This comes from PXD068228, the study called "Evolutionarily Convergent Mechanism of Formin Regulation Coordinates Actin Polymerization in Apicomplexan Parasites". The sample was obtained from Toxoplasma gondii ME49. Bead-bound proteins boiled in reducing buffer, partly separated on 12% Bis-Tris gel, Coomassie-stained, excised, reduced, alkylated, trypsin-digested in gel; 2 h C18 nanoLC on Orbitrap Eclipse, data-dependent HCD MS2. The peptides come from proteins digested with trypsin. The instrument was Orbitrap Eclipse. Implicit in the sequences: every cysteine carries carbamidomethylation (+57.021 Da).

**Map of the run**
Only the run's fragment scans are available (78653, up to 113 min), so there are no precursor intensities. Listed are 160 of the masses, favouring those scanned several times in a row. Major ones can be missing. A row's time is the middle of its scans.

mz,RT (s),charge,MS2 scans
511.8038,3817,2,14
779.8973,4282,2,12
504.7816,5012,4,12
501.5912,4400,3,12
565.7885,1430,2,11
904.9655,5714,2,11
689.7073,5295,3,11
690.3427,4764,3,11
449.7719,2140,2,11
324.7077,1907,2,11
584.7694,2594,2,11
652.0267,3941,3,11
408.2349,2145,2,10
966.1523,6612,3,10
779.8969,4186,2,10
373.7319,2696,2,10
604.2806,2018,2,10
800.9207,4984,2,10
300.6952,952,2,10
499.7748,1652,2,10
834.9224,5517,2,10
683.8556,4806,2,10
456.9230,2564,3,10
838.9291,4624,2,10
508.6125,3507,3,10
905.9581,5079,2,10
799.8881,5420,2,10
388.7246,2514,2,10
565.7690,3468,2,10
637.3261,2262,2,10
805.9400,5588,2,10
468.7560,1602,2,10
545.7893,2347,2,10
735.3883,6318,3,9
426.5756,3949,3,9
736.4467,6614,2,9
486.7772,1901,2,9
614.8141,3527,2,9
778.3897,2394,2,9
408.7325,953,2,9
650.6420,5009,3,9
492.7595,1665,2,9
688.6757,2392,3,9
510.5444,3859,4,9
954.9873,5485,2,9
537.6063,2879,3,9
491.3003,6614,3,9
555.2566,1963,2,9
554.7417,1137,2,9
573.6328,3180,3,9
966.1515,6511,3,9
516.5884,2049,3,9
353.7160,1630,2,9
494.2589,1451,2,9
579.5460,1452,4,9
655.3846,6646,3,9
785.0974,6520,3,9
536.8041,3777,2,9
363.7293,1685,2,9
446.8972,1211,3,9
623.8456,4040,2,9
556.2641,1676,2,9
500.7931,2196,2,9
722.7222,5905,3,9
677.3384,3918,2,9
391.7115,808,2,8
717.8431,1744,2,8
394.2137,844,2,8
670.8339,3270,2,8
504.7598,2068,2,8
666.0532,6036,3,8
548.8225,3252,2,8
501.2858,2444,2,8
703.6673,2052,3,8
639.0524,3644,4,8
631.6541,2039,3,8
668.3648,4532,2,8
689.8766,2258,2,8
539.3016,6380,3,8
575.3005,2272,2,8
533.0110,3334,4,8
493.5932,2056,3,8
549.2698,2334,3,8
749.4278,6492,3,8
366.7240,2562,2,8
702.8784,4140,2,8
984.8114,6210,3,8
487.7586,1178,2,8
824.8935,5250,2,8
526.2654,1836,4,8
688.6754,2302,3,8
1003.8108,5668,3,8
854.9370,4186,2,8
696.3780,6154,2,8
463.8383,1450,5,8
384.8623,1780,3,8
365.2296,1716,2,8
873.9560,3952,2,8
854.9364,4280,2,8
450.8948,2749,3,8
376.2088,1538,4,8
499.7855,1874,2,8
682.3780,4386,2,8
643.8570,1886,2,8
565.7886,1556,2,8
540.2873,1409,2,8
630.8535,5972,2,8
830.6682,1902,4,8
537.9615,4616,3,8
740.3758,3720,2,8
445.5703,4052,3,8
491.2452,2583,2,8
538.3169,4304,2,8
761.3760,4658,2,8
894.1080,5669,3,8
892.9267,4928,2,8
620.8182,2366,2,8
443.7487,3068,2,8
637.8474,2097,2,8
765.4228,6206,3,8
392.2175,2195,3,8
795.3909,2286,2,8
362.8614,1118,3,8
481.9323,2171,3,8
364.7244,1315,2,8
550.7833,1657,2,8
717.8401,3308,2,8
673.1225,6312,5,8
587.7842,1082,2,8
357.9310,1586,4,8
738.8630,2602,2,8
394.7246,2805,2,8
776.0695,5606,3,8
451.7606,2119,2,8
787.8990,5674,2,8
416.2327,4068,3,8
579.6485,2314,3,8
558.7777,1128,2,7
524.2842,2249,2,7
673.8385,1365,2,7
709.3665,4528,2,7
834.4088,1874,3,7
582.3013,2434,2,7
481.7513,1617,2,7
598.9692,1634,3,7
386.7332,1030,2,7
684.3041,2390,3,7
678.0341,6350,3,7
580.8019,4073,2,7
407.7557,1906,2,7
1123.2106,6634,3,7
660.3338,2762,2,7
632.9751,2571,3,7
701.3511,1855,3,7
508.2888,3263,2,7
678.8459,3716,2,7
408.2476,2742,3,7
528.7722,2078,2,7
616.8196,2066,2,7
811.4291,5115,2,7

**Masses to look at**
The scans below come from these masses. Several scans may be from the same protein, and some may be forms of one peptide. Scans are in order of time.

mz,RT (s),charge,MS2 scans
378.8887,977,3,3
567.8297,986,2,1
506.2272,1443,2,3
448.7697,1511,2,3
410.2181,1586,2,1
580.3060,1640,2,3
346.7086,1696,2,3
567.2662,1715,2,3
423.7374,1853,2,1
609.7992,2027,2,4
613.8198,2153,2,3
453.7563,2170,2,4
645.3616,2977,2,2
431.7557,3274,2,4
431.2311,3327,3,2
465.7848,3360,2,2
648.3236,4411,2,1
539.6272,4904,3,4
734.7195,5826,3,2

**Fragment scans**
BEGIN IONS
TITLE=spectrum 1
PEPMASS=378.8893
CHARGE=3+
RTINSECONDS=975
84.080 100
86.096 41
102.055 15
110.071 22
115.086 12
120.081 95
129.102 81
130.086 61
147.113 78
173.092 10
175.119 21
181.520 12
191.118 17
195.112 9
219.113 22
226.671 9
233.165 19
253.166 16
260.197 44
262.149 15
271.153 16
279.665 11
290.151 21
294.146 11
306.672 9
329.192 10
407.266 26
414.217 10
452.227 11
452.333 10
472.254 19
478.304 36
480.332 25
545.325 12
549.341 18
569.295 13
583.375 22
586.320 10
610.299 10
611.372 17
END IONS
Sequence: KKEEAAAFLK (99%)
Identified fragments: 147.11 (y1), 260.20 (y2), 407.27 (y3), 478.30 (y4), 549.34 (y5), 129.10 (b2^2), 586.32 (b5), 130.09 (y1-NH3), 569.30 (b5-NH3), 191.12 (internal AF-CO), 219.11 (internal AF), 290.15 (internal AAF), 84.08 (imm(K-NH3)), 86.10 (imm(L/I)), 102.06 (imm(E)), 120.08 (imm(F))

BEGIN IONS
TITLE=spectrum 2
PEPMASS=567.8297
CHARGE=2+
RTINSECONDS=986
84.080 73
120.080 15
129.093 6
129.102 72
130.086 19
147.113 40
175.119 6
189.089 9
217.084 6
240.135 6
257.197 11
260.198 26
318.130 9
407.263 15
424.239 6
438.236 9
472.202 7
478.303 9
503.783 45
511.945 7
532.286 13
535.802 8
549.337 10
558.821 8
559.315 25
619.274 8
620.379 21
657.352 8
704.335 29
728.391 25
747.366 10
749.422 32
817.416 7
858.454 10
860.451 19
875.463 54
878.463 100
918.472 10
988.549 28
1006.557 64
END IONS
Same neutral mass as scan 1, at another charge and at about the same time. Recurring here: scan 1's y1, y2, y3, y4 and y5.
Sequence: KKEEAAAFLK (99%)
Identified fragments: 147.11 (y1), 260.20 (y2), 407.26 (y3), 478.30 (y4), 549.34 (y5), 620.38 (y6), 749.42 (y7), 878.46 (y8), 1006.56 (y9), 503.78 (y9^2), 257.20 (b2), 657.35 (b6), 728.39 (b7), 875.46 (b8), 438.24 (b8^2), 988.55 (b9), 129.10 (y1-H2O), 130.09 (y1-NH3), 860.45 (y8-H2O), 558.82 (prec-H2O^2), 559.32 (prec-NH3^2), 84.08 (imm(K-NH3)), 120.08 (imm(F))

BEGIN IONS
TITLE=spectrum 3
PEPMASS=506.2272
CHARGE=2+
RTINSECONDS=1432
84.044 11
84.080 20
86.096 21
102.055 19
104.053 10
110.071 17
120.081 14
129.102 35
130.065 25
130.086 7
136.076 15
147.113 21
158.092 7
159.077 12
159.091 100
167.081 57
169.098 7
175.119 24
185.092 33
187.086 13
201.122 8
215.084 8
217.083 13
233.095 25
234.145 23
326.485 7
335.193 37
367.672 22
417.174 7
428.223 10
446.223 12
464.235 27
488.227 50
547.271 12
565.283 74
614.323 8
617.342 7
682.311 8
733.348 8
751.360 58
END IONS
Sequence: EMWTETSK (99%)
Identified fragments: 147.11 (y1), 234.15 (y2), 335.19 (y3), 464.24 (y4), 565.28 (y5), 751.36 (y6), 129.10 (y1-H2O), 130.09 (y1-NH3), 446.22 (y4-H2O), 547.27 (y5-H2O), 733.35 (y6-H2O), 367.67 (y6-NH3^2), 102.06 (a1), 233.10 (a2), 417.17 (internal WTE), 84.04 (imm(E-H2O)), 84.08 (imm(K-NH3)), 104.05 (imm(M)), 159.09 (imm(W))

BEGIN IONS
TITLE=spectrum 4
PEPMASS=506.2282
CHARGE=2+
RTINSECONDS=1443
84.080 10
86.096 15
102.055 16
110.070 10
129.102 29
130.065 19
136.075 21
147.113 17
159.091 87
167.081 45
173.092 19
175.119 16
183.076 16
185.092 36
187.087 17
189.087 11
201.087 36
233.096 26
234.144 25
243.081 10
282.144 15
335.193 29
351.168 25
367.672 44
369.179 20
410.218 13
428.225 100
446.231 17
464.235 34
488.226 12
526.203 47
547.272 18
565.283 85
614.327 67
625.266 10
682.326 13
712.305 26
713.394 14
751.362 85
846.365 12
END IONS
Same precursor as scan 3 and at about the same time. Shared peaks include that scan's y1, y2, y3, y4, y5 and y6.
Sequence: EMWTETSK (99%)
Identified fragments: 147.11 (y1), 234.14 (y2), 335.19 (y3), 464.24 (y4), 565.28 (y5), 751.36 (y6), 129.10 (y1-H2O), 547.27 (y5-H2O), 367.67 (y6-NH3^2), 243.08 (b2-H2O), 102.06 (a1), 233.10 (a2), 189.09 (internal TS), 84.08 (imm(K-NH3)), 159.09 (imm(W))

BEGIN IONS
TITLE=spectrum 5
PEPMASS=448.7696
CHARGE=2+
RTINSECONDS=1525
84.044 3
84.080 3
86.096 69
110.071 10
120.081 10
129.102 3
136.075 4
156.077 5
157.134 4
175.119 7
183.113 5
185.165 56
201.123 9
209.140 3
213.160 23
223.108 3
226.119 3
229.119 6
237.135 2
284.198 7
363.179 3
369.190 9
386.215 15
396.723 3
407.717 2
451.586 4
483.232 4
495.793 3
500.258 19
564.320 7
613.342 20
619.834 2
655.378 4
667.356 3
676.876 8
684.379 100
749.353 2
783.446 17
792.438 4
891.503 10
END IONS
Sequence: IVALNPNR (99%)
Identified fragments: 175.12 (y1), 386.22 (y3), 500.26 (y4), 613.34 (y5), 684.38 (y6), 783.45 (y7), 213.16 (b2), 284.20 (b3), 369.19 (y3-NH3), 483.23 (y4-NH3), 667.36 (y6-NH3), 185.17 (a2), 86.10 (imm(L/I))

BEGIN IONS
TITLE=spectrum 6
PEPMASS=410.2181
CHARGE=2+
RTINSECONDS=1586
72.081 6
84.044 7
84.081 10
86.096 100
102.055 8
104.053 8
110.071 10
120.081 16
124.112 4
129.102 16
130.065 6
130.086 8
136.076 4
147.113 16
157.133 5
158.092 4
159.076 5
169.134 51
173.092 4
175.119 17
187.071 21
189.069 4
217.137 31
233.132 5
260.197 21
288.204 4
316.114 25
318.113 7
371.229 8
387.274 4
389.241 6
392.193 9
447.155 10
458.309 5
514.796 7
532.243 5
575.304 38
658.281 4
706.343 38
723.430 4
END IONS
Sequence: IMGEELK (99%)
Identified fragments: 147.11 (y1), 260.20 (y2), 389.24 (y3), 575.30 (y5), 706.34 (y6), 129.10 (y1-H2O), 130.09 (y1-NH3), 371.23 (y3-H2O), 217.14 (a2), 159.08 (internal GE-CO), 187.07 (internal GE), 189.07 (internal MG), 316.11 (internal GEE), 318.11 (internal MGE), 447.16 (internal MGEE), 84.04 (imm(E-H2O)), 84.08 (imm(K-NH3)), 86.10 (imm(L/I)), 102.06 (imm(E)), 104.05 (imm(M))

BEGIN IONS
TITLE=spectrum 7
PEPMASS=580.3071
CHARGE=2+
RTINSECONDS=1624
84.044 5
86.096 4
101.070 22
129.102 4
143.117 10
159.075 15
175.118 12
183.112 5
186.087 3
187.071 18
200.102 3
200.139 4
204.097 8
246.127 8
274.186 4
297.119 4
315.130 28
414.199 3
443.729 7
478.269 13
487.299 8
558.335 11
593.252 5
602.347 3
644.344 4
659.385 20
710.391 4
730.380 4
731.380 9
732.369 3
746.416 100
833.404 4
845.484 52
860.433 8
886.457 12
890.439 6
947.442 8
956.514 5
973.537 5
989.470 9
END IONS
Sequence: DAQVSTANVVR (99%)
Identified fragments: 175.12 (y1), 274.19 (y2), 487.30 (y4), 558.34 (y5), 659.39 (y6), 746.42 (y7), 845.48 (y8), 973.54 (y9), 187.07 (b2), 315.13 (b3), 414.20 (b4), 956.51 (y9-NH3), 478.27 (y9-H2O^2), 297.12 (b3-H2O), 159.08 (a2), 186.09 (internal AN), 200.10 (internal AQ), 84.04 (imm(Q-NH3)), 101.07 (imm(Q))

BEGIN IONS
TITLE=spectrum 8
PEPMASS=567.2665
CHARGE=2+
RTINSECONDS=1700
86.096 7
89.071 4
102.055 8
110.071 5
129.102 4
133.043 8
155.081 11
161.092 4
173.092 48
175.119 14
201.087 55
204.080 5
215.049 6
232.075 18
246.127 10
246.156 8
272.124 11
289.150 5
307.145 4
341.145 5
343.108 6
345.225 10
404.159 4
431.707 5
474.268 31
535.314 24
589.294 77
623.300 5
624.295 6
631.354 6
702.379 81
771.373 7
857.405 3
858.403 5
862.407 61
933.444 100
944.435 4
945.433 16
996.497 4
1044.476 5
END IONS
Sequence: AEACIDEVAR (99%)
Identified fragments: 175.12 (y1), 246.16 (y2), 345.23 (y3), 474.27 (y4), 589.29 (y5), 702.38 (y6), 862.41 (y7), 431.71 (y7^2), 933.44 (y8), 201.09 (b2), 272.12 (b3), 1044.48 (y9-H2O), 173.09 (a2), 204.08 (internal AC-CO), 232.08 (internal AC), 86.10 (imm(L/I)), 102.06 (imm(E)), 133.04 (imm(C(cam)))

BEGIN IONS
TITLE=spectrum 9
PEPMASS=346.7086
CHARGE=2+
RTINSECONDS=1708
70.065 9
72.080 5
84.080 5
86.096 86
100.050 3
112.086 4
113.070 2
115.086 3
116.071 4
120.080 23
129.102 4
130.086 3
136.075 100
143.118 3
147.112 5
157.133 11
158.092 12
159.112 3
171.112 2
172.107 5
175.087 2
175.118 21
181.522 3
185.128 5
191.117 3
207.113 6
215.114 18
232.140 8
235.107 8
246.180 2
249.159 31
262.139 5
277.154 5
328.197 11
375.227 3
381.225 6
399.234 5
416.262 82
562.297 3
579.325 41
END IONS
Sequence: unknown

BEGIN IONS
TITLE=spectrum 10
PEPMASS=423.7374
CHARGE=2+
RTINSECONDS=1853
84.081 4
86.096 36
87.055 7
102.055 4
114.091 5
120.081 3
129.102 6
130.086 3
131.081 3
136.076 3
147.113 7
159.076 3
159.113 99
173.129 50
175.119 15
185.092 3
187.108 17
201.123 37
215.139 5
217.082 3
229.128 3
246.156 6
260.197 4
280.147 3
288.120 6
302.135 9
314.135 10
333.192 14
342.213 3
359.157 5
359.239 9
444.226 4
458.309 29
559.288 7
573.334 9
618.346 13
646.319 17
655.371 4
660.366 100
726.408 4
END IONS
Sequence: SVSDVLAR (99%)
Identified fragments: 175.12 (y1), 246.16 (y2), 359.24 (y3), 458.31 (y4), 573.33 (y5), 660.37 (y6), 187.11 (b2), 229.13 (y2-NH3), 342.21 (y3-NH3), 159.11 (a2), 302.14 (internal VSD), 86.10 (imm(L/I))

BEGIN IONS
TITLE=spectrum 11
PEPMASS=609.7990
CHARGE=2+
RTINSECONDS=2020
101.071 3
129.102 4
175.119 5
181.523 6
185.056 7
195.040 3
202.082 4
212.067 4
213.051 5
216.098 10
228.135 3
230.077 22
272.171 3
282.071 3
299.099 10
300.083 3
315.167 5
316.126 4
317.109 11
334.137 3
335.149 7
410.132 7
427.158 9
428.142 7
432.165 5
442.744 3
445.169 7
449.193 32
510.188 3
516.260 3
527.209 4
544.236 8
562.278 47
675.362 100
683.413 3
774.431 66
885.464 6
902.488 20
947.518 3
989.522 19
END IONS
Sequence: DNSQVLINCR (99%)
Identified fragments: 175.12 (y1), 335.15 (y2), 449.19 (y3), 562.28 (y4), 675.36 (y5), 774.43 (y6), 902.49 (y7), 989.52 (y8), 230.08 (b2), 317.11 (b3), 445.17 (b4), 544.24 (b5), 432.17 (y3-NH3), 885.46 (y7-NH3), 212.07 (b2-H2O), 213.05 (b2-NH3), 299.10 (b3-H2O), 300.08 (b3-NH3), 427.16 (b4-H2O), 428.14 (b4-NH3), 527.21 (b5-NH3), 202.08 (a2), 216.10 (internal SQ), 228.14 (internal QV), 315.17 (internal SQV), 101.07 (imm(Q))

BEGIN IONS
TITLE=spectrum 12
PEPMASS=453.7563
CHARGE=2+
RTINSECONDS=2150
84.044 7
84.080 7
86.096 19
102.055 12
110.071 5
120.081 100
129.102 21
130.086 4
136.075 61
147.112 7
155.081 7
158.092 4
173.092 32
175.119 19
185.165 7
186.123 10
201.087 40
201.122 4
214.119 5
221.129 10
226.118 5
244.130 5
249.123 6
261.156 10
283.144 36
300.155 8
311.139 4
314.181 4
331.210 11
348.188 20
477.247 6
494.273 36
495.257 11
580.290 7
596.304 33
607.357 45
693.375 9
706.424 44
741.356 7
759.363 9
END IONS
Sequence: AEVLYGVR (99%)
Identified fragments: 175.12 (y1), 331.21 (y3), 494.27 (y4), 607.36 (y5), 706.42 (y6), 201.09 (b2), 300.16 (b3), 158.09 (y1-NH3), 314.18 (y3-NH3), 477.25 (y4-NH3), 173.09 (a2), 84.04 (imm(E-H2O)), 86.10 (imm(L/I)), 102.06 (imm(E)), 136.08 (imm(Y))
Likely also present: FYTFSNK, 2+, precursor 453.72. Ions: 147.11 (y1), 261.16 (y2), 311.14 (b2), 348.19 (y3), 495.26 (y4), 596.30 (y5), 759.36 (y6)

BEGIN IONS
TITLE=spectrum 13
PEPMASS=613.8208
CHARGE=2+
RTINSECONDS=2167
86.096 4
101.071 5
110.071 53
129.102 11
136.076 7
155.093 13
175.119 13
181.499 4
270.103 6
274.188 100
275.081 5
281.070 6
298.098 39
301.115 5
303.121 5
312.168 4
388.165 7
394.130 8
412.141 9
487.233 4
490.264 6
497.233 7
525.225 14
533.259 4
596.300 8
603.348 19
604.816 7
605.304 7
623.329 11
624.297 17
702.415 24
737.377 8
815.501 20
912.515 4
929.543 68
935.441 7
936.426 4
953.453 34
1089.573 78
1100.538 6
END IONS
Sequence: HCNLVLTDVR (99%)
Identified fragments: 175.12 (y1), 274.19 (y2), 490.26 (y4), 603.35 (y5), 702.42 (y6), 815.50 (y7), 929.54 (y8), 1089.57 (y9), 298.10 (b2), 412.14 (b3), 525.23 (b4), 624.30 (b5), 737.38 (b6), 953.45 (b8), 912.52 (y8-NH3), 394.13 (b3-H2O), 935.44 (b8-H2O), 936.43 (b8-NH3), 270.10 (a2), 497.23 (a4), 596.30 (a5), 604.82 (prec-H2O^2), 605.30 (prec-NH3^2), 275.08 (internal CN), 388.17 (internal CNL), 487.23 (internal CNLV), 86.10 (imm(L/I)), 110.07 (imm(H))

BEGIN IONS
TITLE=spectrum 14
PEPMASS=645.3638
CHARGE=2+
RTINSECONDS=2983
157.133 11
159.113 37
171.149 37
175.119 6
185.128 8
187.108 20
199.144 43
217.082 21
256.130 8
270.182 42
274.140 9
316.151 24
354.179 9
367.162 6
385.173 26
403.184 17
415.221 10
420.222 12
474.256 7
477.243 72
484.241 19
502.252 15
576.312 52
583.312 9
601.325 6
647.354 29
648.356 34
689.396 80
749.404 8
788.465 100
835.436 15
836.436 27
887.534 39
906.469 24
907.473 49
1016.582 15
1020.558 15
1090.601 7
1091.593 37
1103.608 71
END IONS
Sequence: not identified
Part of the spectrum fits: SVSEVVLVGGSTR, 2+, precursor 645.36. Ions: 175.12 (y1), 187.11 (b2), 274.14 (b3), 403.18 (b4), 420.22 (y4), 477.24 (y5), 502.25 (b5), 576.31 (y6), 689.40 (y7), 788.47 (y8), 887.53 (y9), 1103.61 (y11)

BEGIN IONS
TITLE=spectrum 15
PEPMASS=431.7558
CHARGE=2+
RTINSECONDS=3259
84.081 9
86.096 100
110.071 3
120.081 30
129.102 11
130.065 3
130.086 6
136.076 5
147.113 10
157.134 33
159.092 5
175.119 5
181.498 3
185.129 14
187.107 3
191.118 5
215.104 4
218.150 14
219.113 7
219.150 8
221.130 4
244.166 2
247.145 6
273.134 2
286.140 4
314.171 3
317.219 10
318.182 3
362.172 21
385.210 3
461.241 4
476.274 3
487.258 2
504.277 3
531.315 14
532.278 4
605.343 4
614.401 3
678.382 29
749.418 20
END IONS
Sequence: LAFVDVAK (99%)
Identified fragments: 147.11 (y1), 218.15 (y2), 317.22 (y3), 531.32 (y5), 678.38 (y6), 749.42 (y7), 185.13 (b2), 129.10 (y1-H2O), 130.09 (y1-NH3), 157.13 (a2), 187.11 (internal VD-CO), 191.12 (internal AF-CO), 215.10 (internal VD), 219.11 (internal AF), 219.15 (internal FV-CO), 247.15 (internal FV), 286.14 (internal DVA), 314.17 (internal VDV), 318.18 (internal AFV), 362.17 (internal FVD), 385.21 (internal VDVA), 461.24 (internal FVDV), 84.08 (imm(K-NH3)), 86.10 (imm(L/I)), 120.08 (imm(F))

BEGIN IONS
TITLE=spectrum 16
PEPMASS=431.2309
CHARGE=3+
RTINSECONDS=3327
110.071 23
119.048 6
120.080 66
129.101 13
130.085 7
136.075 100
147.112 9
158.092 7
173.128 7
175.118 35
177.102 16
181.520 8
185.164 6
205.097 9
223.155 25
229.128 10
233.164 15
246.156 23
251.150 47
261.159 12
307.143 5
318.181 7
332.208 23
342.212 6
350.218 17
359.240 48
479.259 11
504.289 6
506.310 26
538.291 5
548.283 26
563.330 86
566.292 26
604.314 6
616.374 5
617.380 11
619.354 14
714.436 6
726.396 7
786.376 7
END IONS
Sequence: HLVESYGFLAR (99%)
Identified fragments: 175.12 (y1), 246.16 (y2), 359.24 (y3), 506.31 (y4), 563.33 (y5), 726.40 (y6), 251.15 (b2), 350.22 (b3), 479.26 (b4), 566.29 (b5), 786.38 (b7), 158.09 (y1-NH3), 229.13 (y2-NH3), 342.21 (y3-NH3), 332.21 (b3-H2O), 548.28 (b5-H2O), 223.16 (a2), 177.10 (internal GF-CO), 205.10 (internal GF), 233.16 (internal FL-CO), 261.16 (internal FL), 318.18 (internal GFL), 110.07 (imm(H)), 120.08 (imm(F)), 136.08 (imm(Y))

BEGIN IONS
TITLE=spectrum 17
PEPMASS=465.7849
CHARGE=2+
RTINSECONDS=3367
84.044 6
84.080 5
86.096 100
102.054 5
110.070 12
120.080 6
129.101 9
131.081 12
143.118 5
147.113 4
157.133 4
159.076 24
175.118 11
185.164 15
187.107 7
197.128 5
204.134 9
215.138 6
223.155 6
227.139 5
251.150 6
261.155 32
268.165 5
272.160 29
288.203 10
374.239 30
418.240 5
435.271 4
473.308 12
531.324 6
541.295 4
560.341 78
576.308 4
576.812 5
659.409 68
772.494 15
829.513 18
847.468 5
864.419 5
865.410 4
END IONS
Sequence: TGLVSVLGGK (99%)
Identified fragments: 147.11 (y1), 204.13 (y2), 261.16 (y3), 374.24 (y4), 473.31 (y5), 560.34 (y6), 659.41 (y7), 772.49 (y8), 829.51 (y9), 159.08 (b2), 272.16 (b3), 129.10 (y1-H2O), 187.11 (y2-NH3), 131.08 (a2), 84.08 (imm(K-NH3)), 86.10 (imm(L/I))

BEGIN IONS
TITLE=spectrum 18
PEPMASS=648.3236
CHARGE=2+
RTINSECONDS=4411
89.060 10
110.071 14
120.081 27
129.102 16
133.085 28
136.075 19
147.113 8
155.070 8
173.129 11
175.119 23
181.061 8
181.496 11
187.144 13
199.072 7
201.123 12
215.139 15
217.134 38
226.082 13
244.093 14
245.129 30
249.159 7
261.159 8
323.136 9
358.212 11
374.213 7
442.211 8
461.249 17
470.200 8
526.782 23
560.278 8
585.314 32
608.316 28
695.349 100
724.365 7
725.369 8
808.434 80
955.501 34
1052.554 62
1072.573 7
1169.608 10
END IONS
Sequence: ENPFLSFSQAR (99%)
Identified fragments: 175.12 (y1), 374.21 (y3), 461.25 (y4), 608.32 (y5), 695.35 (y6), 808.43 (y7), 955.50 (y8), 1052.55 (y9), 526.78 (y9^2), 244.09 (b2), 226.08 (b2-H2O), 323.14 (b3-H2O), 470.20 (b4-H2O), 173.13 (internal LS-CO), 201.12 (internal LS), 217.13 (internal PF-CO), 245.13 (internal PF), 261.16 (internal FL), 358.21 (internal PFL), 120.08 (imm(F))

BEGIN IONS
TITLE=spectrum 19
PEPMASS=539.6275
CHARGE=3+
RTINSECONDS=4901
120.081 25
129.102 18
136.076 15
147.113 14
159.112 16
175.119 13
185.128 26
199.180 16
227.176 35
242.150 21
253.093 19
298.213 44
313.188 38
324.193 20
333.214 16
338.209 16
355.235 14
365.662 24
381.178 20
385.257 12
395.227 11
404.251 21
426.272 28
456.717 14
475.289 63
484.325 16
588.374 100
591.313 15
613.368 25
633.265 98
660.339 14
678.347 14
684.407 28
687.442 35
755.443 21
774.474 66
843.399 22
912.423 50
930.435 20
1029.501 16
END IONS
Sequence: DHPPEGPLSVLAASVK (99%)
Identified fragments: 147.11 (y1), 333.21 (y3), 404.25 (y4), 475.29 (y5), 588.37 (y6), 687.44 (y7), 774.47 (y8), 253.09 (b2), 633.27 (b6), 365.66 (b7^2), 843.40 (b8), 930.44 (b9), 1029.50 (b10), 129.10 (y1-H2O), 912.42 (b9-H2O), 456.72 (b9-H2O^2), 185.13 (internal LA), 355.24 (internal VLAA), 381.18 (internal PPEG), 591.31 (internal PPEGPL)

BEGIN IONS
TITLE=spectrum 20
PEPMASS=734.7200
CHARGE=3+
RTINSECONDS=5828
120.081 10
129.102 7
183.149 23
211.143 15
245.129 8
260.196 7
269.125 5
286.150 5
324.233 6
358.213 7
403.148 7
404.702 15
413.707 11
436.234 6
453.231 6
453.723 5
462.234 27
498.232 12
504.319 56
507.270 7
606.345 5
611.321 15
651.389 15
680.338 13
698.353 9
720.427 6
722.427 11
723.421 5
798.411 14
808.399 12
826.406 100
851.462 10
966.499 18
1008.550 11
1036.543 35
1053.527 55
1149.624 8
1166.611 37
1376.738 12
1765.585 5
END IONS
Sequence: ERPDLSQPLISDEAFPFLK (99%)
Identified fragments: 260.20 (y2), 504.32 (y4), 651.39 (y5), 722.43 (y6), 851.46 (y7), 966.50 (y8), 1053.53 (y9), 1166.61 (y10), 1376.74 (y12), 286.15 (b2), 498.23 (b4), 611.32 (b5), 698.35 (b6), 826.41 (b7), 413.71 (b7^2), 462.23 (b8^2), 1036.54 (b9), 1149.62 (b10), 129.10 (y1-H2O), 269.13 (b2-NH3), 680.34 (b6-H2O), 808.40 (b7-H2O), 404.70 (b7-H2O^2), 453.23 (b8-H2O^2), 453.72 (b8-NH3^2), 798.41 (a7), 1008.55 (a9), 183.15 (internal PL-CO), 211.14 (internal PL), 245.13 (internal FP), 358.21 (internal PFL), 403.15 (internal SDEA), 120.08 (imm(F))

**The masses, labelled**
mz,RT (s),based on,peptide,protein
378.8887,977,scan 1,KKEEAAAFLK,Glycerol-3-phosphate dehydrogenase (S8GML9)
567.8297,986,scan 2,KKEEAAAFLK,Glycerol-3-phosphate dehydrogenase (S8GML9)
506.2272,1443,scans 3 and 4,EMWTETSK,Small nuclear ribonucleoprotein Sm D2 (S8F4P0)
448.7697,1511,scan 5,IVALNPNR,Small nuclear ribonucleoprotein Sm D2 (S8F4P0)
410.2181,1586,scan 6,IMGEELK,Glycerol-3-phosphate dehydrogenase (S8GML9)
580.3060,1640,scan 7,DAQVSTANVVR,Glycerol-3-phosphate dehydrogenase (S8GML9)
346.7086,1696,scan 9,unknown,-
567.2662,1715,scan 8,AEACIDEVAR,Glycerol-3-phosphate dehydrogenase (S8GML9)
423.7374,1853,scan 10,SVSDVLAR,Glycerol-3-phosphate dehydrogenase (S8GML9)
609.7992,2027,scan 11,DNSQVLINCR,Small nuclear ribonucleoprotein Sm D2 (S8F4P0)
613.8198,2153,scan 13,HCNLVLTDVR,Small nuclear ribonucleoprotein Sm D2 (S8F4P0)
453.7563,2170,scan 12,AEVLYGVR,Glycerol-3-phosphate dehydrogenase (S8GML9)
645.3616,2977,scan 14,unknown,-
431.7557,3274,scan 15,LAFVDVAK,Glycerol-3-phosphate dehydrogenase (S8GML9)
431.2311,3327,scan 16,HLVESYGFLAR,Glycerol-3-phosphate dehydrogenase (S8GML9)
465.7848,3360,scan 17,TGLVSVLGGK,Glycerol-3-phosphate dehydrogenase (S8GML9)
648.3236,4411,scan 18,ENPFLSFSQAR,Glycerol-3-phosphate dehydrogenase (S8GML9)
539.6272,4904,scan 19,DHPPEGPLSVLAASVK,Small nuclear ribonucleoprotein Sm D2 (S8F4P0)
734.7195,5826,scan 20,ERPDLSQPLISDEAFPFLK,Glycerol-3-phosphate dehydrogenase (S8GML9)

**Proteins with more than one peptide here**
- Scans 1, 2, 6, 7, 8, 10, 12, 15, 16, 17, 18 and 20: 11 peptides of Glycerol-3-phosphate dehydrogenase (TGME49_263730, S8GML9). These scans cover residues 433-443, 453-462, 527-548, 556-582, 588-595, 599-623 and 632-641 of its 653 residues.
- Scans 3, 4, 5, 11, 13 and 19: 5 peptides of Small nuclear ribonucleoprotein Sm D2 (TGME49_270830, S8F4P0). These scans cover residues 56-89 and 104-121 of its 155 residues.